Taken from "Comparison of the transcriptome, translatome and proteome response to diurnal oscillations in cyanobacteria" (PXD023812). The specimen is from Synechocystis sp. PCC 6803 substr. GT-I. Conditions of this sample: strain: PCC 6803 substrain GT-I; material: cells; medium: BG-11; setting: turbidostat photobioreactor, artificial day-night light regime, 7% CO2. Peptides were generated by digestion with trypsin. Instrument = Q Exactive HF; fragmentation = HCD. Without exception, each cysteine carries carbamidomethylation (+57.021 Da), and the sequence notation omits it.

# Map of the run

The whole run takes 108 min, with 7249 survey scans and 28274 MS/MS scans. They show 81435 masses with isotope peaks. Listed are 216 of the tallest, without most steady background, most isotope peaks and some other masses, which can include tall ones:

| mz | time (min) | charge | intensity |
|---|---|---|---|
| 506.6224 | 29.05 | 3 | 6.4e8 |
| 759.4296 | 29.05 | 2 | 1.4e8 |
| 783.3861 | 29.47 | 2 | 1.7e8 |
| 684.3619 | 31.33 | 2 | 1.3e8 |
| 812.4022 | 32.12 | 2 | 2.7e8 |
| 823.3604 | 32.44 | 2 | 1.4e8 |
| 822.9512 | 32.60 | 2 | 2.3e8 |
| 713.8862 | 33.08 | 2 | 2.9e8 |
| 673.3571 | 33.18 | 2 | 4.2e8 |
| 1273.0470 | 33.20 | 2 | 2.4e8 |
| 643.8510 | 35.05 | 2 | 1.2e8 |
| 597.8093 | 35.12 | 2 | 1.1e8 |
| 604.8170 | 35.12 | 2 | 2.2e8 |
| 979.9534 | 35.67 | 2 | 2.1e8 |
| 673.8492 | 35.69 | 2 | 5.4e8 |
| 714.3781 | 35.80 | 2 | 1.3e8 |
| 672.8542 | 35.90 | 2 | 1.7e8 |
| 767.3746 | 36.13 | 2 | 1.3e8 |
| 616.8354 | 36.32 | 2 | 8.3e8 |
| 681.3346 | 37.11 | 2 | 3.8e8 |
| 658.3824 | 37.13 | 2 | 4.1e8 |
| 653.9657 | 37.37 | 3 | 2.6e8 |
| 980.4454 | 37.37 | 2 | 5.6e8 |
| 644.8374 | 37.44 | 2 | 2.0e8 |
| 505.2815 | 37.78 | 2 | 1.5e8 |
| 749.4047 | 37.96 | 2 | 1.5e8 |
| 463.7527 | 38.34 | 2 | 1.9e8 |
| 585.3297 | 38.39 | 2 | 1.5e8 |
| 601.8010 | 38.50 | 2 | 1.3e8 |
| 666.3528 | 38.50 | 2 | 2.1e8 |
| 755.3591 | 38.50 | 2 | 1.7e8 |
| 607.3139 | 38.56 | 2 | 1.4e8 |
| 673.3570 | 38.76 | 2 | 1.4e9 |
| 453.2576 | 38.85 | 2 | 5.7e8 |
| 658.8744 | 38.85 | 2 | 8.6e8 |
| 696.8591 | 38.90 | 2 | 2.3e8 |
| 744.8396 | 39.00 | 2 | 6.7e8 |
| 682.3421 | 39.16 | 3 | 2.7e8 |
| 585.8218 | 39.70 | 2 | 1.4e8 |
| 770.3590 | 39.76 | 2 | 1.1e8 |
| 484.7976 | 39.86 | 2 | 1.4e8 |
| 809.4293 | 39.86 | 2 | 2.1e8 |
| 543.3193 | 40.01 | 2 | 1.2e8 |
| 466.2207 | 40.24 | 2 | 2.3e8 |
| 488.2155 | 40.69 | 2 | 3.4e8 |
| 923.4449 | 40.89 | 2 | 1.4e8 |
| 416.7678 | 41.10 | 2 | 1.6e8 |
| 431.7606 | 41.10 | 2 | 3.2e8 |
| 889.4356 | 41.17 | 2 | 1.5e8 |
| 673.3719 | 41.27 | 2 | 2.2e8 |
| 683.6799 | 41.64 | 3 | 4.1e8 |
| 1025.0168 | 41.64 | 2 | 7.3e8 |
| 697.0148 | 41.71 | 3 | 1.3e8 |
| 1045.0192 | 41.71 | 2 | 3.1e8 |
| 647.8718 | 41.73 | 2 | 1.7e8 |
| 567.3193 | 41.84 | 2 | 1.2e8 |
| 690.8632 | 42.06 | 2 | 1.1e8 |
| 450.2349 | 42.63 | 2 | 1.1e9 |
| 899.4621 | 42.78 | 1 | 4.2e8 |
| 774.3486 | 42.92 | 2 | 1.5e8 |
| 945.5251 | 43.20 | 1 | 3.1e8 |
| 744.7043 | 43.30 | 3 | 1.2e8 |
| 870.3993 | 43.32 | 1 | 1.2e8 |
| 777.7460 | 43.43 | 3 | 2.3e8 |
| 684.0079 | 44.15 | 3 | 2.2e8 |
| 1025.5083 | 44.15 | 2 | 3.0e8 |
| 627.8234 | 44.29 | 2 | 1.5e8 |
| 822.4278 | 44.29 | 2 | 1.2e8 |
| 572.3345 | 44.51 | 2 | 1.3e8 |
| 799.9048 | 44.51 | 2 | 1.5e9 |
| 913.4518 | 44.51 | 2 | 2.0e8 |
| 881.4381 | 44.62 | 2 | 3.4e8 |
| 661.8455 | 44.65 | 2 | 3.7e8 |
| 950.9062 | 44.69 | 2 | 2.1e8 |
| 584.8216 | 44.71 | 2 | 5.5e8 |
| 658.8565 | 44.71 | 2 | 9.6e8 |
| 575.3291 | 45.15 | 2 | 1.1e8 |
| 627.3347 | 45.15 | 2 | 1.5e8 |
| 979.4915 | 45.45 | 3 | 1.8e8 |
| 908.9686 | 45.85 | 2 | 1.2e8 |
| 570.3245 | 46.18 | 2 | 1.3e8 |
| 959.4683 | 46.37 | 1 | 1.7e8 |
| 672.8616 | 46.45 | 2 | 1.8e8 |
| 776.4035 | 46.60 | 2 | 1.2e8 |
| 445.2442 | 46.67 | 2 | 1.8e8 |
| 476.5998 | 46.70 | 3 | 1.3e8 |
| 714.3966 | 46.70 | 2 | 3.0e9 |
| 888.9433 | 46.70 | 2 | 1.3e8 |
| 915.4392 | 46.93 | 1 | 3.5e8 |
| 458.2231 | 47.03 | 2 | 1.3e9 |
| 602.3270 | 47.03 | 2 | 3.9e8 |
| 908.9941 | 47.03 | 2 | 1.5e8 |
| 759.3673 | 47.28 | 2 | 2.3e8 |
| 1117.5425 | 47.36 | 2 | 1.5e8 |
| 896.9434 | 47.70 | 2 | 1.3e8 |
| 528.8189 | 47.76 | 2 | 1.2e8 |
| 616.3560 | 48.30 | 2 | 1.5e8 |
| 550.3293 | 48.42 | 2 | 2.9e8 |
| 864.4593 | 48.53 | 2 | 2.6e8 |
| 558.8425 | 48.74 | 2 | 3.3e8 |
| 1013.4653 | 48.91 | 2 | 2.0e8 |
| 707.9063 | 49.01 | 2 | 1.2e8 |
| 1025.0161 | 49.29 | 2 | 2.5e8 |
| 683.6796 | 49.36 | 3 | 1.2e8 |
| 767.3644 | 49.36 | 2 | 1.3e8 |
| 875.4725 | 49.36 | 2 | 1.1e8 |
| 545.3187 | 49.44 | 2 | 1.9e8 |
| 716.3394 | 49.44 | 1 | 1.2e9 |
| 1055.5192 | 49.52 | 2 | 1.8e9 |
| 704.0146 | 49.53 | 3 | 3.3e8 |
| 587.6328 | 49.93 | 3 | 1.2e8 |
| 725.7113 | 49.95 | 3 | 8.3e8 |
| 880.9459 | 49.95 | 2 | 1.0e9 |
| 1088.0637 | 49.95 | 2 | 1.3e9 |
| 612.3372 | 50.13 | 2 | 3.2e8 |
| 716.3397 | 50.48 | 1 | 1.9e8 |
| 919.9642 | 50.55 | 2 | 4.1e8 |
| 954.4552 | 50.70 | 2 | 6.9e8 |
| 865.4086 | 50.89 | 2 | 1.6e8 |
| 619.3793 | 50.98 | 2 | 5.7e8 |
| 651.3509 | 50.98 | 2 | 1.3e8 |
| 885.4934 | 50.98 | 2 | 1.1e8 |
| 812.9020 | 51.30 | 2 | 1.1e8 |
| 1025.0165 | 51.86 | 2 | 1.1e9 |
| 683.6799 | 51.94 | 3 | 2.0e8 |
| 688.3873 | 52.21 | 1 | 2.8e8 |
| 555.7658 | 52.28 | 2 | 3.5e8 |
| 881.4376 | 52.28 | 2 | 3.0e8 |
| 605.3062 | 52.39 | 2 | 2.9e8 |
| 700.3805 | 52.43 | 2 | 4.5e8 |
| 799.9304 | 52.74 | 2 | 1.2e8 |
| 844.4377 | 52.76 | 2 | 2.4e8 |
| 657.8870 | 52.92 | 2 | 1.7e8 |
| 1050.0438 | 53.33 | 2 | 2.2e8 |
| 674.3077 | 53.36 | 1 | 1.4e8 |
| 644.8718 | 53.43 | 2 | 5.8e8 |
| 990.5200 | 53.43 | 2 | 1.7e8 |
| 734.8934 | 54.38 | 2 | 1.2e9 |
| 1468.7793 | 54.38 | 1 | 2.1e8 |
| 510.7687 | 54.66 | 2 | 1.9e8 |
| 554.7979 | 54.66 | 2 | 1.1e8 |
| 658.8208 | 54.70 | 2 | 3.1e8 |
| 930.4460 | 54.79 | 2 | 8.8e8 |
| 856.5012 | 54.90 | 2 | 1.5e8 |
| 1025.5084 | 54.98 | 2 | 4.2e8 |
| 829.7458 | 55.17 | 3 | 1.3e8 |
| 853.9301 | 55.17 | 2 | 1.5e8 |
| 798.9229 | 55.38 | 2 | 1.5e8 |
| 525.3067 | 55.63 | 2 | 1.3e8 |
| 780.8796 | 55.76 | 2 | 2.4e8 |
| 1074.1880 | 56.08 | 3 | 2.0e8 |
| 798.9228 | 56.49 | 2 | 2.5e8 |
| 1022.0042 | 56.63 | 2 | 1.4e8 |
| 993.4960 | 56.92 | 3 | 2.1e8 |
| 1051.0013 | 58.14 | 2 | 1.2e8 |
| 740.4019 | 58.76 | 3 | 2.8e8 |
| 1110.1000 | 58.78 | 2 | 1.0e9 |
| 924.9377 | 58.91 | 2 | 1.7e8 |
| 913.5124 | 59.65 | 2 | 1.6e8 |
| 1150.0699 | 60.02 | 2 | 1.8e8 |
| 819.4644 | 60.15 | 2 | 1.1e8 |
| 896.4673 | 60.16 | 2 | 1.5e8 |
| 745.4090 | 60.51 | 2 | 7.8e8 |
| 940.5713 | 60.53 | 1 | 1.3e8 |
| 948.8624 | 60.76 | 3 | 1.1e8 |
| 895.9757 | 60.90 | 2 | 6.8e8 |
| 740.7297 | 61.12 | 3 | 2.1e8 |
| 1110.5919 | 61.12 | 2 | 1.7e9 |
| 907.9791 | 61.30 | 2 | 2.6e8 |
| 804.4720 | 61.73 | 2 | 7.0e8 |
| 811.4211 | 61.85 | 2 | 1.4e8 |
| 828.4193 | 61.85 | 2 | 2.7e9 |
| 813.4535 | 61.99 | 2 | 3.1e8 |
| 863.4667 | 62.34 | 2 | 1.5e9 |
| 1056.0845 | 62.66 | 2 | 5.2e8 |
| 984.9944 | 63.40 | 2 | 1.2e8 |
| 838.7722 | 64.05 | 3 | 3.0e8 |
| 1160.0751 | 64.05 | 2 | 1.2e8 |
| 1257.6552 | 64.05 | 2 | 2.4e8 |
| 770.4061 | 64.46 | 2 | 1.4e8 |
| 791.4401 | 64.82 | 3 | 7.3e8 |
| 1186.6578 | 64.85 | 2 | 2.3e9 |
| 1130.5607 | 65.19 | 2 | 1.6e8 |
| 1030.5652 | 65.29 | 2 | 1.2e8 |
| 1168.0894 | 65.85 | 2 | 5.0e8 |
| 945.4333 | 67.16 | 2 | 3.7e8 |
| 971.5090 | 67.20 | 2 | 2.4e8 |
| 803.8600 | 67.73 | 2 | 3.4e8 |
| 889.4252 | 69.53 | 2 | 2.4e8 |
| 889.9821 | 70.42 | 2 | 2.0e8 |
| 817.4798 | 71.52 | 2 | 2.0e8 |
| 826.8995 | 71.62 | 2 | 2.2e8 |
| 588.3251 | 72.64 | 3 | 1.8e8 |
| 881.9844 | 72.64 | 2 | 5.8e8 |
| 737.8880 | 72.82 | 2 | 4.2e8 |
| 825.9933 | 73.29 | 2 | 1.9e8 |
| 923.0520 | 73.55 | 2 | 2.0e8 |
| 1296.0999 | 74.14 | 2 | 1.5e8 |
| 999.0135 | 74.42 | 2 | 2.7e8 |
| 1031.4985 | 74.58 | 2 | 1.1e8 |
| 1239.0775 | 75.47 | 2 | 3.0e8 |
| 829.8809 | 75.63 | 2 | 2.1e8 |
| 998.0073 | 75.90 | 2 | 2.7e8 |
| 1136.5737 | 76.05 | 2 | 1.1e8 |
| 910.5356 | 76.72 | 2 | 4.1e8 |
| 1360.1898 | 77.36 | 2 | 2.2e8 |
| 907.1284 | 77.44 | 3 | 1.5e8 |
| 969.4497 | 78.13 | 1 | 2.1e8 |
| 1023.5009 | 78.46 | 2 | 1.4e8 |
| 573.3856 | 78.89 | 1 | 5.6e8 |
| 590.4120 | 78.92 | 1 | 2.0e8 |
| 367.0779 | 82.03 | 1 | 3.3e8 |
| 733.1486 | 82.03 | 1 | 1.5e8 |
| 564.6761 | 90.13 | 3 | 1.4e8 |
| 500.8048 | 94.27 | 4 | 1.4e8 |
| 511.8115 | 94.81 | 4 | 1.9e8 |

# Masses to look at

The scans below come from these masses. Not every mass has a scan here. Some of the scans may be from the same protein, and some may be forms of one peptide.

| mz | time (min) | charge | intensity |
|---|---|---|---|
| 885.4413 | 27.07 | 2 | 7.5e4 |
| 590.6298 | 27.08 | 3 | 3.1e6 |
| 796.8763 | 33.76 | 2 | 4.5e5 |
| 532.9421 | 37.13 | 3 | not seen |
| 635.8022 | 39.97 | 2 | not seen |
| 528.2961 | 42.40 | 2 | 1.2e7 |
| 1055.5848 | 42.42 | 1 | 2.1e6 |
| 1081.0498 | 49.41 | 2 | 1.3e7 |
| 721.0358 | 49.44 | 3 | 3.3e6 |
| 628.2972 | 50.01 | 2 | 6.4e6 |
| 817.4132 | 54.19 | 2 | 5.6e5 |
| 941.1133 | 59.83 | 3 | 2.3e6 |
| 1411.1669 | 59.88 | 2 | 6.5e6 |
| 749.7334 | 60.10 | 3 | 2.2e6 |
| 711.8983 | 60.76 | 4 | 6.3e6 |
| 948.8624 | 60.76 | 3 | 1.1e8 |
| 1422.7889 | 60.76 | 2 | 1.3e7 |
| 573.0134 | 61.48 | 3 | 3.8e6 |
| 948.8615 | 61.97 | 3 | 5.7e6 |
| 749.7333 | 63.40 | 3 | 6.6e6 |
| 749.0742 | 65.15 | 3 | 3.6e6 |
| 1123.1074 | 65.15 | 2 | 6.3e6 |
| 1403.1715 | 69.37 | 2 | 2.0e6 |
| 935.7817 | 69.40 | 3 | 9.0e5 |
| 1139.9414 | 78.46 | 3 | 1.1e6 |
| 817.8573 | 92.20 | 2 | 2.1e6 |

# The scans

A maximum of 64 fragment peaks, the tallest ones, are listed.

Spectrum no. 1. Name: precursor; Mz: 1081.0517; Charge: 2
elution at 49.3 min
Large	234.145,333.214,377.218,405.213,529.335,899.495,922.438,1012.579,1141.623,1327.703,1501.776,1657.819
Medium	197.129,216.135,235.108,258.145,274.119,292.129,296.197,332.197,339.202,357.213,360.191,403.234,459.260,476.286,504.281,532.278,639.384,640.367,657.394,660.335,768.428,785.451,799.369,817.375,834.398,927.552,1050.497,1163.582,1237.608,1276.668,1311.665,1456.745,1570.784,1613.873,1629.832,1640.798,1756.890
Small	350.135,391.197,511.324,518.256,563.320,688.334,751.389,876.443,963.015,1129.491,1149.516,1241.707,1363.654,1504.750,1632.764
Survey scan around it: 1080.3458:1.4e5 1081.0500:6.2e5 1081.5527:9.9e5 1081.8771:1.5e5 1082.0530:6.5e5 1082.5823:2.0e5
Peak assignments:
234.145	y2+
333.214	y3+
529.335	y5+
657.394	y6+
785.451	y7+
899.495	y8+
1012.579	y9+
1141.623	y10+
1327.703	y11+
1456.745	y12+
1570.784	y13+
1657.819	y14+
1756.890	y15+
235.108	b2+
292.129	b3+
405.213	b4+
504.281	b5+
834.398	b8+
1149.516	b10+
1632.764	b14+
216.135	y2-H2O+
511.324	y5-H2O+
639.384	y6-H2O+
640.367	y6-NH3+
768.428	y7-NH3+
1640.798	y14-NH3+
274.119	b3-H2O+
688.334	b7-NH3+
817.375	b8-NH3+
377.218	a4+
476.286	a5+
197.129	int(PV)
258.145	int(SGI)
296.197	int(PVV)
357.213	int(SGIV)
Rank 1: FSGIVSNEWELNQQPVVSK (confidence 99%)
Probably co-isolated: ALFAEQPQLIQPGGNAYTSR [z=2] - b3+ 332.197, b4+ 403.234, b5+ 532.278, b6+ 660.335, y9+ 922.438, y10+ 1050.497, y11+ 1163.582, y12+ 1276.668, y14+ 1501.776, y15+ 1629.832

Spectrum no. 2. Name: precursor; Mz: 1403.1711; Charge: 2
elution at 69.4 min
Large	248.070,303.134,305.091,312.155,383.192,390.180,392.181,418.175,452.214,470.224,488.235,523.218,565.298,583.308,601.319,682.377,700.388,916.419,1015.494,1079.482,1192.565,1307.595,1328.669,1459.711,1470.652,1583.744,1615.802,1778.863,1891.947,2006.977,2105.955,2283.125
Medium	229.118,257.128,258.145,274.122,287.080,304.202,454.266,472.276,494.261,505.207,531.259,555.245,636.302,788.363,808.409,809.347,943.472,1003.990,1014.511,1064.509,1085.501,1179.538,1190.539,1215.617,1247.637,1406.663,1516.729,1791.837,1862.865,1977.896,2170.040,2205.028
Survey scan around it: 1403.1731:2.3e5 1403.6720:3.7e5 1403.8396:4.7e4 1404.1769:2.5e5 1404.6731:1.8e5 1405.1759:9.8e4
Peak assignments:
523.218	y5+
636.302	y6+
1190.539	y10+
1791.837	y16+
1862.865	y17+
1977.896	y18+
2105.955	y20+
2205.028	y21+
229.118	b2+
488.235	b5+
601.319	b6+
700.388	b7+
943.472	b10+
1014.511	b11+
1328.669	b14+
1459.711	b15+
1516.729	b16+
1615.802	b17+
808.409	b17++
1778.863	b18+
1891.947	b19+
2006.977	b20+
1003.990	b20++
2170.040	b21+
2283.125	b22+
258.145	y3-H2O+
505.207	y5-H2O+
312.155	b3-H2O+
383.192	b4-H2O+
470.224	b5-H2O+
583.308	b6-H2O+
682.377	b7-H2O+
248.070	int(CS)
274.122	int(IC)
287.080	int(CSG-H2O)
305.091	int(CSG)
392.181	int(YLD)
418.175	int(ICSG)
555.245	int(YLDY)
Rank 1: EVTASLVGADAGKEMGVYLDYICSGLS (confidence 99%)

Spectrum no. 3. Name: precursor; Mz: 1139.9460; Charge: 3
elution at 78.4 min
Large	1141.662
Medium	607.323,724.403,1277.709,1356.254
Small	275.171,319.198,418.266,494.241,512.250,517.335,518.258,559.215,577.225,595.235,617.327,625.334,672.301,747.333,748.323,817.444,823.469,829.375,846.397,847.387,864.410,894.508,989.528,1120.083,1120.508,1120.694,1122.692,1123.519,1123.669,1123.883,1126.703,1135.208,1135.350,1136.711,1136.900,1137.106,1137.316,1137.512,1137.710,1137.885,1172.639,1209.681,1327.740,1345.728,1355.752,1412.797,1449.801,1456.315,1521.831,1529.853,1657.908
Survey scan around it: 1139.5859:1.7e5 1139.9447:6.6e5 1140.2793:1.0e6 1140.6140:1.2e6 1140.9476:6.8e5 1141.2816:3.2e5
Peak assignments:
275.171	y3+
518.258	y6+
617.327	y7+
817.444	y9+
989.528	y11+
1345.728	y14+
1529.853	y16+
1657.908	y17+
1172.639	y24++
1277.709	y26++
1355.752	y28++
595.235	b5+
864.410	b8+
577.225	b5-H2O+
747.333	b7-H2O+
846.397	b8-H2O+
847.387	b8-NH3+
1356.254	y28++ 13C
Rank 1: ETYNSLGVPISSTVQAIQAIKEVTASLVGADAGK (confidence 90%)

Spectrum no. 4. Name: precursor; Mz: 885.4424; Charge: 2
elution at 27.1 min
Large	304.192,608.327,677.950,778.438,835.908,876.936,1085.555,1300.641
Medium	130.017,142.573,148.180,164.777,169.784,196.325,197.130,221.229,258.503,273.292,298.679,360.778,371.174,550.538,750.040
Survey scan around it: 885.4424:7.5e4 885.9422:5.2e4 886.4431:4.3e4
Peak assignments:
608.327	y6+
778.438	y8+
1085.555	y11+
1300.641	y13+
835.908	y17++
197.130	b2+
876.936	precursor-NH3++
371.174	int(PMAA)
Rank 1: VPMAASQGSYAVGPAHAR (confidence 90%)

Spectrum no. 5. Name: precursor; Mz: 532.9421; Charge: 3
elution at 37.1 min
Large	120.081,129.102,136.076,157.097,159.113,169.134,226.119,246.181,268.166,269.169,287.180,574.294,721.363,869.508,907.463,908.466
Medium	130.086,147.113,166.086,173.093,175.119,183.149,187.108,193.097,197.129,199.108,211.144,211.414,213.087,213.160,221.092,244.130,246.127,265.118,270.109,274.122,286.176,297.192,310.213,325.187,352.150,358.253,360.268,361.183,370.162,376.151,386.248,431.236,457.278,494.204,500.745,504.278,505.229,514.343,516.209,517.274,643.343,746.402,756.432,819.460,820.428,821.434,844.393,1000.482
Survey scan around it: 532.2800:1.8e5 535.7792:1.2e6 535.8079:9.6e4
Peak assignments:
147.113	y1+
1000.482	y9+
500.745	y9++
274.122	b2+
129.102	y1-H2O+
130.086	y1-NH3+
246.127	a2+
Rank 1: CLIPLPDQNDGARK (confidence 25%)

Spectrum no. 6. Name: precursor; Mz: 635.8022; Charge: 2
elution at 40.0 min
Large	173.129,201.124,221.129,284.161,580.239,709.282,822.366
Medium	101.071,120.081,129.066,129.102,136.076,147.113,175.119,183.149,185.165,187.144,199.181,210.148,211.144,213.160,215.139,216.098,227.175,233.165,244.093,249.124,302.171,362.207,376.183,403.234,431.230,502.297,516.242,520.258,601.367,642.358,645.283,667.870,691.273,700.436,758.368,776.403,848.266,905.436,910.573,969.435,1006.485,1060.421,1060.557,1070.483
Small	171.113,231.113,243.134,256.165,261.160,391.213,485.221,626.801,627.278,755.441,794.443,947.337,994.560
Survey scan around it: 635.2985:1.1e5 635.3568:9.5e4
Peak assignments:
147.113	y1+
376.183	y3+
580.239	y5+
709.282	y6+
822.366	y7+
969.435	y8+
485.221	y8++
1070.483	y9+
201.124	b2+
302.171	b3+
129.102	y1-H2O+
516.242	y5-CH4SO+
645.283	y6-CH4SO+
691.273	y6-H2O+
758.368	y7-CH4SO+
905.436	y8-CH4SO+
1006.485	y9-CH4SO+
284.161	b3-H2O+
431.230	b4-H2O+
173.129	a2+
626.801	precursor-H2O++
187.144	int(LT-CO)
215.139	int(LT)
221.129	int(TF-CO)
231.113	int(TF-H2O)
233.165	int(FL-CO)
243.134	int(LE)
249.124	int(TF)
261.160	int(FL)
362.207	int(LTF)
120.081	immonium F
Rank 1: SLTFLEGM[+15.9949]NDK (confidence 99%)

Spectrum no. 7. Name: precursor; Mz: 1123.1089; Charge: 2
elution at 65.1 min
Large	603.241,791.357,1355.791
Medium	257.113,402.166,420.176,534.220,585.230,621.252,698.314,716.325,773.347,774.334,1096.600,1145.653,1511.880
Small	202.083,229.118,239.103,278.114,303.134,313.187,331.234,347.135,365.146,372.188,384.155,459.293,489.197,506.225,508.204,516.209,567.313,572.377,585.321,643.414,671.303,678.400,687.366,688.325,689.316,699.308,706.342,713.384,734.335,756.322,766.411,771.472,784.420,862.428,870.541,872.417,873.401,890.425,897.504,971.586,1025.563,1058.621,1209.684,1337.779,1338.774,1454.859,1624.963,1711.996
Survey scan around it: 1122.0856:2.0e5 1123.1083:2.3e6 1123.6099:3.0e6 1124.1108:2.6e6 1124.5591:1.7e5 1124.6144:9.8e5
Peak assignments:
331.234	y3+
459.293	y4+
572.377	y5+
643.414	y6+
771.472	y7+
870.541	y8+
971.586	y9+
1058.621	y10+
1145.653	y11+
1355.791	y13+
678.400	y13++
1454.859	y14+
1511.880	y15+
1624.963	y16+
1711.996	y17+
257.113	b2+
420.176	b3+
534.220	b4+
621.252	b5+
734.335	b6+
791.357	b7+
890.425	b8+
1337.779	y13-H2O+
1338.774	y13-NH3+
239.103	b2-H2O+
402.166	b3-H2O+
516.209	b4-H2O+
603.241	b5-H2O+
716.325	b6-H2O+
773.347	b7-H2O+
774.334	b7-NH3+
872.417	b8-H2O+
873.401	b8-NH3+
229.118	a2+
506.225	a4+
706.342	a6+
862.428	a8+
202.083	int(NS)
278.114	int(YN)
313.187	int(QAI)
347.135	int(YNS-H2O)
365.146	int(YNS)
372.188	int(NSLG)
585.321	int(PISSTV)
Rank 1: [+26.0157]-ETYNSLGVPISSTVQAIQAIK (confidence 85%)

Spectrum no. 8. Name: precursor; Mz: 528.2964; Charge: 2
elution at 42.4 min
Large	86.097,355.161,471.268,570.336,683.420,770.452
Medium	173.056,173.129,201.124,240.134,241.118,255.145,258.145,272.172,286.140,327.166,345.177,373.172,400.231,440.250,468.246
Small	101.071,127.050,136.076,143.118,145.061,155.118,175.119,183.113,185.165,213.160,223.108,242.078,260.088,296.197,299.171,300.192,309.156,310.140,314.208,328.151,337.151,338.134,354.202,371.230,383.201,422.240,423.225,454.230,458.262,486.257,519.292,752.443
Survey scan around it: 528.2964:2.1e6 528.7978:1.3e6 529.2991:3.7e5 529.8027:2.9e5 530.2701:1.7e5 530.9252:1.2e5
Peak assignments:
175.119	y1+
272.172	y2+
400.231	y3+
471.268	y4+
570.336	y5+
683.420	y6+
770.452	y7+
173.056	b2+
286.140	b3+
373.172	b4+
486.257	b5+
255.145	y2-NH3+
383.201	y3-NH3+
752.443	y7-H2O+
355.161	b4-H2O+
468.246	b5-H2O+
145.061	a2+
258.145	a3+
345.177	a4+
458.262	a5+
519.292	precursor-H2O++
173.129	int(LS-CO)
183.113	int(LS-H2O)
185.165	int(IV-CO)
201.124	int(LS)
213.160	int(IV)
296.197	int(LSI-H2O)
299.171	int(VAQ)
300.192	int(SIV)
314.208	int(LSI)
371.230	int(GLSI)
86.097	immonium L/I
101.071	immonium Q
Rank 1: N[+0.9840]GLSIVAQPR (confidence 99%)

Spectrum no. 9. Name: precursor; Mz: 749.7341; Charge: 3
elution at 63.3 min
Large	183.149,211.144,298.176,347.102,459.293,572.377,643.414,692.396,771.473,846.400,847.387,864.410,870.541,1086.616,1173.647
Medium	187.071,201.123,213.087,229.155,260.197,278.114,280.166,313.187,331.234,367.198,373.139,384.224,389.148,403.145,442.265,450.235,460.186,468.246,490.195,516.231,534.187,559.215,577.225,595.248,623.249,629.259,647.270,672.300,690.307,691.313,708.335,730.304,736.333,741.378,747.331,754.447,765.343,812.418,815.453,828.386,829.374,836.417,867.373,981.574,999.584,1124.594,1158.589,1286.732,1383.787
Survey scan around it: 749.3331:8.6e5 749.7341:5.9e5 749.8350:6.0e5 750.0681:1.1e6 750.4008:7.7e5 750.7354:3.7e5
Relative to scan 7, the neutral mass is about 1.98 Da heavier. Shared peaks include scan 7's y3+, y4+, y5+, y6+, y7+ and y8+.
Peak assignments:
260.197	y2+
331.234	y3+
459.293	y4+
572.377	y5+
643.414	y6+
771.473	y7+
870.541	y8+
999.584	y9+
1086.616	y10+
1173.647	y11+
1286.732	y12+
1383.787	y13+
692.396	y13++
765.343	b7+
864.410	b8+
442.265	y4-NH3+
754.447	y7-NH3+
981.574	y9-H2O+
213.087	b2-H2O+
490.195	b4-H2O+
577.225	b5-H2O+
690.307	b6-H2O+
747.331	b7-H2O+
846.400	b8-H2O+
847.387	b8-NH3+
836.417	a8+
183.149	int(PI-CO)
201.123	int(SL)
211.144	int(PI)
278.114	int(YN)
280.166	int(PIS-H2O)
298.176	int(PIS)
313.187	int(QAI)
384.224	int(AIQA)
Rank 1: ETYNSLGVPISST[+27.9949]VQAIQAIK (confidence 85%)

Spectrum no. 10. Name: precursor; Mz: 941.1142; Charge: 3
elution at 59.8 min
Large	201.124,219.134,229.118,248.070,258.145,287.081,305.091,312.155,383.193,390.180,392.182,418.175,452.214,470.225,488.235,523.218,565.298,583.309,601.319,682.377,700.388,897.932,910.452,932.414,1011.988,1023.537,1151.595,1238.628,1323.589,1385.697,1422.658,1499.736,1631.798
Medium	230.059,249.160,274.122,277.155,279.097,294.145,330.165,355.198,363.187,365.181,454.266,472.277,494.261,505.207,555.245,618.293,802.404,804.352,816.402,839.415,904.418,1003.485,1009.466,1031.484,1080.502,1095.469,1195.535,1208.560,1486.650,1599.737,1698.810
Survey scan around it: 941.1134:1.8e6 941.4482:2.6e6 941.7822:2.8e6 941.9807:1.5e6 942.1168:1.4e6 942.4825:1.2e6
Against scan 2, this peptide measures about 15.99 Da heavier. Recurring here: that scan's b2+, b5+, b6+, b7+ and y5+. Moved by the same mass, divided by the ion's charge: scan 2's b17+ to 1631.798, b17++ to 816.402, b20++ to 1011.988.
Peak assignments:
219.134	y2+
363.187	y4+
523.218	y5+
904.418	y16++
229.118	b2+
330.165	b3+
488.235	b5+
601.319	b6+
700.388	b7+
1631.798	b17+
816.402	b17++
897.932	b18++
1011.988	b20++
258.145	y3-H2O+
505.207	y5-H2O+
618.293	y6-H2O+
1009.466	y9-H2O+
312.155	b3-H2O+
383.193	b4-H2O+
470.225	b5-H2O+
583.309	b6-H2O+
682.377	b7-H2O+
201.124	a2+
230.059	int(CS-H2O)
248.070	int(CS)
249.160	int(YL-CO)
274.122	int(IC)
277.155	int(YL)
279.097	int(DY)
287.081	int(CSG-H2O)
305.091	int(CSG)
392.182	int(YLD)
418.175	int(ICSG)
555.245	int(YLDY)
Rank 1: EVTASLVGADAGKEM[+15.9949]GVYLDYICSGLS (confidence 90%)
Probably co-isolated: LAAQNFSGAIADFTESIK [z=2] - y7+ 839.415, y8+ 910.452, y9+ 1023.537, y11+ 1151.595, y12+ 1238.628, y13+ 1385.697, y14+ 1499.736

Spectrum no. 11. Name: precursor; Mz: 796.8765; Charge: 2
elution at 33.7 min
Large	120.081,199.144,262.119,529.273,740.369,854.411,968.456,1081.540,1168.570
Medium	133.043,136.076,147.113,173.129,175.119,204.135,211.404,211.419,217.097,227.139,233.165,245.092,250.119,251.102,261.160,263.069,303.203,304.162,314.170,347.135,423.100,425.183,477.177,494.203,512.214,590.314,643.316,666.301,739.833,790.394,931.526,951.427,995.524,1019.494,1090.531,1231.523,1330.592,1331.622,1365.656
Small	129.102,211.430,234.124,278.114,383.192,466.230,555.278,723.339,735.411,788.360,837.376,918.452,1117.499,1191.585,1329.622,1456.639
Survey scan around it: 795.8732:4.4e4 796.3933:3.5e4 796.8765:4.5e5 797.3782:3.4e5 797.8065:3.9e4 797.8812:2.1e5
Peak assignments:
175.119	y1+
304.162	y2+
529.273	y4+
643.316	y5+
740.369	y6+
854.411	y7+
968.456	y8+
1081.540	y9+
1168.570	y10+
723.339	y12++
262.119	b2+
425.183	b3+
512.214	b4+
951.427	y8-NH3+
245.092	b2-NH3+
494.203	b4-H2O+
234.124	a2+
788.360	precursor-NH3++
250.119	int(NY-CO)
251.102	int(YS)
278.114	int(NY)
120.081	immonium F
136.076	immonium Y
Rank 1: FNYSLNNPNPQER (confidence 99%)

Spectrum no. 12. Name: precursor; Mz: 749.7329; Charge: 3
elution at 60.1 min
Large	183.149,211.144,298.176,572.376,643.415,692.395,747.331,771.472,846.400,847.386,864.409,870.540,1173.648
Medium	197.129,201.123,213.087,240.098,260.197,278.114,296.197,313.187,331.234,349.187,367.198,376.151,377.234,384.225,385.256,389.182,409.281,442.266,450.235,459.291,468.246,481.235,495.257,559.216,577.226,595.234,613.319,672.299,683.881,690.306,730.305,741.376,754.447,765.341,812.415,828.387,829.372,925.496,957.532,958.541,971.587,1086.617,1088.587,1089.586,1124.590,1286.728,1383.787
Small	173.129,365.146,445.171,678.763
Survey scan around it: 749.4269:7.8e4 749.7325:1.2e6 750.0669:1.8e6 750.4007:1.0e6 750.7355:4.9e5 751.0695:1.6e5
The same precursor as scan 9, but 3 min earlier. A modification may sit on another residue here, which would move the fragments between the two sites. Shared peaks include scan 9's y6+, y7+, y8+, y10+, y11+, y12+, y13+ and y13++.
Peak assignments:
260.197	y2+
331.234	y3+
459.291	y4+
572.376	y5+
643.415	y6+
771.472	y7+
870.540	y8+
971.587	y9+
1086.617	y10+
1173.648	y11+
1286.728	y12+
1383.787	y13+
692.395	y13++
595.234	b5+
765.341	b7+
864.409	b8+
442.266	y4-NH3+
754.447	y7-NH3+
683.881	y13-NH3++
213.087	b2-H2O+
376.151	b3-H2O+
577.226	b5-H2O+
690.306	b6-H2O+
747.331	b7-H2O+
846.400	b8-H2O+
847.386	b8-NH3+
173.129	int(SL-CO)
183.149	int(PI-CO)
197.129	int(VP)
201.123	int(SL)
211.144	int(PI)
278.114	int(YN)
298.176	int(PIS)
313.187	int(QAI)
365.146	int(YNS)
384.225	int(AIQA)
613.319	int(PISS[+27.9949]TV)
Rank 1: ETYNSLGVPISS[+27.9949]TVQAIQAIK (confidence 85%)

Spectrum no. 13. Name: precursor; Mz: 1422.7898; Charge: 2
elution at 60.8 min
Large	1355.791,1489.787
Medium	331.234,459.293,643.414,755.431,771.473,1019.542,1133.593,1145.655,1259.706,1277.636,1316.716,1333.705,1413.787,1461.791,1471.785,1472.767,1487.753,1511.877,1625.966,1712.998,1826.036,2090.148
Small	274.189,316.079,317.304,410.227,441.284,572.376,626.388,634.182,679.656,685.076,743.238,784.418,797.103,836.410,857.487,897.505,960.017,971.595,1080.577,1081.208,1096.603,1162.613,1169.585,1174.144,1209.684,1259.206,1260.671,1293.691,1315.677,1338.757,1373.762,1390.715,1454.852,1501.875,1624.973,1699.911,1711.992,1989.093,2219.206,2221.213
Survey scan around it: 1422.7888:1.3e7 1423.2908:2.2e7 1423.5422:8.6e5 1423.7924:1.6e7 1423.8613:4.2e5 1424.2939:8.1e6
Compared with scan 9, the neutral mass is about 597.38 Da heavier. Shared peaks include that scan's y3+, y4+, y5+, y6+ and y7+.
Peak assignments:
331.234	y3+
459.293	y4+
572.376	y5+
643.414	y6+
771.473	y7+
971.595	y9+
1145.655	y11+
1355.791	y13+
1454.852	y14+
1511.877	y15+
1624.973	y16+
1711.992	y17+
1826.036	y18+
1989.093	y19+
2090.148	y20+
2219.206	y21+
1174.144	y22++
1259.206	y24++
1316.716	y25++
626.388	b6+
755.431	b7+
1019.542	b9+
1133.593	b10+
1333.705	b12+
1390.715	b13+
1489.787	b14+
1699.911	b16+
441.284	y4-H2O+
1338.757	y13-NH3+
1315.677	b12-H2O+
1471.785	b14-H2O+
1472.767	b14-NH3+
1461.791	a14+
1413.787	precursor-H2O++
Rank 1: VLN[+0.9840]GLKETYNSLGVPISSTVQAIQAIK (confidence 95%)

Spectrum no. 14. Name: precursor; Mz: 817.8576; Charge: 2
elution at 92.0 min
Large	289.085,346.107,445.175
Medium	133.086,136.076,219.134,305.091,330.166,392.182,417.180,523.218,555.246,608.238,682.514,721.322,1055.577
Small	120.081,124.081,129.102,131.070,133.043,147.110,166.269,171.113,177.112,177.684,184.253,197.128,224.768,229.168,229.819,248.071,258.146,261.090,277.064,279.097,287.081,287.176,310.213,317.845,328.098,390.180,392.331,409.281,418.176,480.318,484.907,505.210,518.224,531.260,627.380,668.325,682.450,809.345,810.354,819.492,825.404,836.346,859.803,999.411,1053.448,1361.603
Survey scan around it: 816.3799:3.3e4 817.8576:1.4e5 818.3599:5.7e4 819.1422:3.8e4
Compared with scan 2, the neutral mass is about 1170.63 Da lighter. Shared peaks include scan 2's y5+. Moved by the same mass: that scan's b15+ to 289.085 (b2+ here), b16+ to 346.107 (b3+ here), b17+ to 445.175 (b4+ here), b18+ to 608.238 (b5+ here), b19+ to 721.322 (b6+ here).
Peak assignments:
219.134	y2+
523.218	y5+
289.085	b2+
346.107	b3+
445.175	b4+
608.238	b5+
721.322	b6+
836.346	b7+
999.411	b8+
258.146	y3-H2O+
505.210	y5-H2O+
328.098	b3-H2O+
261.090	a2+
417.180	a4+
809.345	precursor-NH3++
171.113	int(GL)
248.071	int(CS)
279.097	int(DY)
287.081	int(CSG-H2O)
305.091	int(CSG)
392.182	int(YLD)
418.176	int(ICSG)
555.246	int(YLDY)
133.043	immonium C(cam)
136.076	immonium Y
Rank 1: [+27.9949]-EMGVYLDYICSGLS (confidence 90%)

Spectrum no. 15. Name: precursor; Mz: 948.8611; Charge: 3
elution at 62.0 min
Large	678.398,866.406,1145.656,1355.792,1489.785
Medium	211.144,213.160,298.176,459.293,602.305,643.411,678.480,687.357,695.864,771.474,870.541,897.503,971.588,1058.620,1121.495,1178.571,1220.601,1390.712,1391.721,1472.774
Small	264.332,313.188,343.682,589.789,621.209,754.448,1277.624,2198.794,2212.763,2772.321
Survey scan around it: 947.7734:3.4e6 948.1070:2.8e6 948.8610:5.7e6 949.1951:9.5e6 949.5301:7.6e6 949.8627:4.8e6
The same neutral mass as scan 13, at another charge. Recurring here: that scan's b13+, b14+, y4+, y6+, y7+, y9+, y11+ and y13+.
Peak assignments:
459.293	y4+
643.411	y6+
771.474	y7+
870.541	y8+
971.588	y9+
1058.620	y10+
1145.656	y11+
1355.792	y13+
678.398	y13++
213.160	b2+
1220.601	b11+
1390.712	b13+
695.864	b13++
1489.785	b14+
754.448	y7-NH3+
602.305	b11-NH3++
687.357	b13-NH3++
1472.774	b14-NH3+
211.144	int(PI)
298.176	int(PIS)
313.188	int(QAI)
Rank 1: VLN[+0.9840]GLKETYNSLGVPISSTVQAIQAIK (confidence 70%); else VLNGLKETYN[+0.9840]SLGVPISSTVQAIQAIK (confidence 15%)

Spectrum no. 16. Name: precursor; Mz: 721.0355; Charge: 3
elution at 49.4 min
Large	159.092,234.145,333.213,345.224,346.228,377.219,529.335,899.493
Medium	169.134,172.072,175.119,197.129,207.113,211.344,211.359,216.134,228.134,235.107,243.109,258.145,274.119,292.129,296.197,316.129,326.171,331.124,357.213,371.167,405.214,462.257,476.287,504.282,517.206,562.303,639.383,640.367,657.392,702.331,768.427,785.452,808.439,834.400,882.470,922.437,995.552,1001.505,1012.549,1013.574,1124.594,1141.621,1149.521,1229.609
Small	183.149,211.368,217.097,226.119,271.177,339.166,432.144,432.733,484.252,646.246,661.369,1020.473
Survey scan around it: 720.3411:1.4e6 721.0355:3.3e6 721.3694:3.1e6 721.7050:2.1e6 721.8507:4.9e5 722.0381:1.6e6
The same neutral mass as scan 1, at another charge and at about the same time. Recurring here: that scan's b10+, y2+, y3+, y5+, y6+, y7+, y8+ and y10+.
Peak assignments:
234.145	y2+
333.213	y3+
529.335	y5+
657.392	y6+
785.452	y7+
899.493	y8+
1141.621	y10+
235.107	b2+
292.129	b3+
405.214	b4+
504.282	b5+
834.400	b8+
1020.473	b9+
1149.521	b10+
216.134	y2-H2O+
639.383	y6-H2O+
640.367	y6-NH3+
768.427	y7-NH3+
882.470	y8-NH3+
995.552	y9-NH3+
1124.594	y10-NH3+
217.097	b2-H2O+
274.119	b3-H2O+
207.113	a2+
377.219	a4+
476.287	a5+
169.134	int(PV-CO)
197.129	int(PV)
226.119	int(QP)
228.134	int(LN)
243.109	int(NQ)
258.145	int(SGI)
296.197	int(PVV)
316.129	int(EW)
331.124	int(SNE)
357.213	int(SGIV)
371.167	int(NQQ)
484.252	int(LNQQ)
517.206	int(SNEW)
159.092	immonium W
Rank 1: FSGIVSNEWELNQQPVVSK (confidence 99%)

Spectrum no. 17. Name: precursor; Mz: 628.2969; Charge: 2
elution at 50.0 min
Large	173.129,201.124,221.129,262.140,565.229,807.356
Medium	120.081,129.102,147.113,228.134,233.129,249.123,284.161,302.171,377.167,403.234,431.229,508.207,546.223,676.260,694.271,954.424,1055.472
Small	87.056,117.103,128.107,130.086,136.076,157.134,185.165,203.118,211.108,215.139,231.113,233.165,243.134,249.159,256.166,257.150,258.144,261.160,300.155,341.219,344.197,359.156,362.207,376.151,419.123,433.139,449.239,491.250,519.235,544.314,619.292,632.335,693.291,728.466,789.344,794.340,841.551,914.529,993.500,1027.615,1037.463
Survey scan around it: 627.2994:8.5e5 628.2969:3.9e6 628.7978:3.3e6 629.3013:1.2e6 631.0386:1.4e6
Against scan 6, this peptide measures about 15.01 Da lighter. Recurring here: scan 6's b2+, b3+ and y1+. Moved by the same mass: scan 6's y5+ to 565.229, y6+ to 694.271, y7+ to 807.356, y8+ to 954.424, y9+ to 1055.472.
Peak assignments:
147.113	y1+
262.140	y2+
377.167	y3+
508.207	y4+
565.229	y5+
694.271	y6+
807.356	y7+
954.424	y8+
1055.472	y9+
201.124	b2+
302.171	b3+
449.239	b4+
129.102	y1-H2O+
130.086	y1-NH3+
359.156	y3-H2O+
676.260	y6-H2O+
789.344	y7-H2O+
1037.463	y9-H2O+
519.235	y9-H2O++
284.161	b3-H2O+
431.229	b4-H2O+
544.314	b5-H2O+
173.129	a2+
619.292	precursor-H2O++
215.139	int(LT)
221.129	int(TF-CO)
231.113	int(TF-H2O)
233.165	int(FL-CO)
243.134	int(LE)
249.123	int(TF)
261.160	int(FL)
300.155	int(LEG)
344.197	int(LTF-H2O)
362.207	int(LTF)
419.123	int(GMN[+0.9840]D)
433.139	int(EGMN[+0.9840])
491.250	int(TFLE)
120.081	immonium F
Rank 1: SLTFLEGMN[+0.9840]DK (confidence 99%)

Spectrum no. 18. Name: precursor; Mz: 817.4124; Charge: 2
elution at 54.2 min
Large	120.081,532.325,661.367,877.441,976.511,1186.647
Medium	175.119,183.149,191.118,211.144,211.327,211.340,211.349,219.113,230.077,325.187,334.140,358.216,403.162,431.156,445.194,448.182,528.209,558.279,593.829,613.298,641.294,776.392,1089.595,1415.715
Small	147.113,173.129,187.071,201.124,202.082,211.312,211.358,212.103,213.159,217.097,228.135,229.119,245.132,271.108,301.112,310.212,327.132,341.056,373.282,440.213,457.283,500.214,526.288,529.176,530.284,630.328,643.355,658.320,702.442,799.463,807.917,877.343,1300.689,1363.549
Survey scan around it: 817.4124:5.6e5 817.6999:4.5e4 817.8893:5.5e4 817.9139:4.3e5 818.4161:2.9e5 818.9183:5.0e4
Peak assignments:
175.119	y1+
532.325	y4+
661.367	y5+
776.392	y6+
877.441	y7+
976.511	y8+
1089.595	y9+
1186.647	y10+
593.829	y10++
1300.689	y11+
1415.715	y12+
219.113	b2+
334.140	b3+
448.182	b4+
658.320	b6+
643.355	y5-H2O+
431.156	b4-NH3+
528.209	b5-NH3+
641.294	b6-NH3+
191.118	a2+
630.328	a6+
173.129	int(VT-CO)
183.149	int(PL-CO)
187.071	int(AD)
201.124	int(VT)
202.082	int(DN-CO)
211.144	int(PL)
212.103	int(NP)
213.159	int(LV)
230.077	int(DN)
301.112	int(ADN)
310.212	int(PLV)
325.187	int(NPL)
327.132	int(DNP)
440.213	int(DNPL)
445.194	int(VTDE)
526.288	int(PLVTD)
120.081	immonium F
Rank 1: FADNPLVTDEPFIR (confidence 99%)

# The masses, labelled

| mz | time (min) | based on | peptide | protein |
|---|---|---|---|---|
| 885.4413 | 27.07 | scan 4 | VPMAASQGSYAVGPAHAR | Slr0708 protein (Q55972) |
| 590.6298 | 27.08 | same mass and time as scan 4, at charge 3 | VPMAASQGSYAVGPAHAR | Slr0708 protein (Q55972) |
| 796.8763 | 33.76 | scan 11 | FNYSLNNPNPQER | Slr0552 protein (Q55514) |
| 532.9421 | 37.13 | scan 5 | CLIPLPDQNDGARK (only a guess) | Slr0552 protein (Q55514), if the peptide is right |
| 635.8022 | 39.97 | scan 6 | SLTFLEGM[+15.9949]NDK | Slr0552 protein (Q55514) |
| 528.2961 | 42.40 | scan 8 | N[+0.9840]GLSIVAQPR | Slr0552 protein (Q55514) |
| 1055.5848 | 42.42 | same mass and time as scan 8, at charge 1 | N[+0.9840]GLSIVAQPR | Slr0552 protein (Q55514) |
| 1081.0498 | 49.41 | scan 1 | FSGIVSNEWELNQQPVVSK | Slr0552 protein (Q55514) |
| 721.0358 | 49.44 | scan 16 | FSGIVSNEWELNQQPVVSK | Slr0552 protein (Q55514) |
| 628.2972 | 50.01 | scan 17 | SLTFLEGMN[+0.9840]DK | Slr0552 protein (Q55514) |
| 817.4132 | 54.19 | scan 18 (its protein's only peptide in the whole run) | FADNPLVTDEPFIR | Slr1143 protein (P73272) (rests on one peptide) |
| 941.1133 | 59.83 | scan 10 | EVTASLVGADAGKEM[+15.9949]GVYLDYICSGLS | apcB |
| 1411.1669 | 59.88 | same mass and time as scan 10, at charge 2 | EVTASLVGADAGKEM[+15.9949]GVYLDYICSGLS | apcB |
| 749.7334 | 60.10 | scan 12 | ETYNSLGVPISS[+27.9949]TVQAIQAIK | apcB |
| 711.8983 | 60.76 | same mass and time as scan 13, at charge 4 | VLN[+0.9840]GLKETYNSLGVPISSTVQAIQAIK | apcB |
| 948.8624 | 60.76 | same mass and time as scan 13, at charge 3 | VLN[+0.9840]GLKETYNSLGVPISSTVQAIQAIK | apcB |
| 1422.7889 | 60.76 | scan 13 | VLN[+0.9840]GLKETYNSLGVPISSTVQAIQAIK | apcB |
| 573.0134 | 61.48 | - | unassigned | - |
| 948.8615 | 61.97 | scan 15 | VLN[+0.9840]GLKETYNSLGVPISSTVQAIQAIK (site uncertain) | apcB |
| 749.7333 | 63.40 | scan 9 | ETYNSLGVPISST[+27.9949]VQAIQAIK | apcB |
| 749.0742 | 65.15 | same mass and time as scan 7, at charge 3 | [+26.0157]-ETYNSLGVPISSTVQAIQAIK | apcB |
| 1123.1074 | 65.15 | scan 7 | [+26.0157]-ETYNSLGVPISSTVQAIQAIK | apcB |
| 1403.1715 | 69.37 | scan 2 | EVTASLVGADAGKEMGVYLDYICSGLS | apcB |
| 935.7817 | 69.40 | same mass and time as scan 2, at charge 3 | EVTASLVGADAGKEMGVYLDYICSGLS | apcB |
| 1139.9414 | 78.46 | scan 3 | ETYNSLGVPISSTVQAIQAIKEVTASLVGADAGK | apcB |
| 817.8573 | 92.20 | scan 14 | [+27.9949]-EMGVYLDYICSGLS | apcB |

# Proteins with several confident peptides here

- Scans 1, 6, 8, 11, 16 and 17: 4 peptides of Slr0552 protein (slr0552, Q55514). These scans cover residues 42-60, 69-89 and 195-207 of its 244 residues. Scan 5 may belong here too.
- Scans 2, 3, 7, 9, 10, 12, 13, 14 and 15: 5 peptides of Allophycocyanin beta chain (apcB, Q01952). These scans cover residues 108-161 of its 161 residues.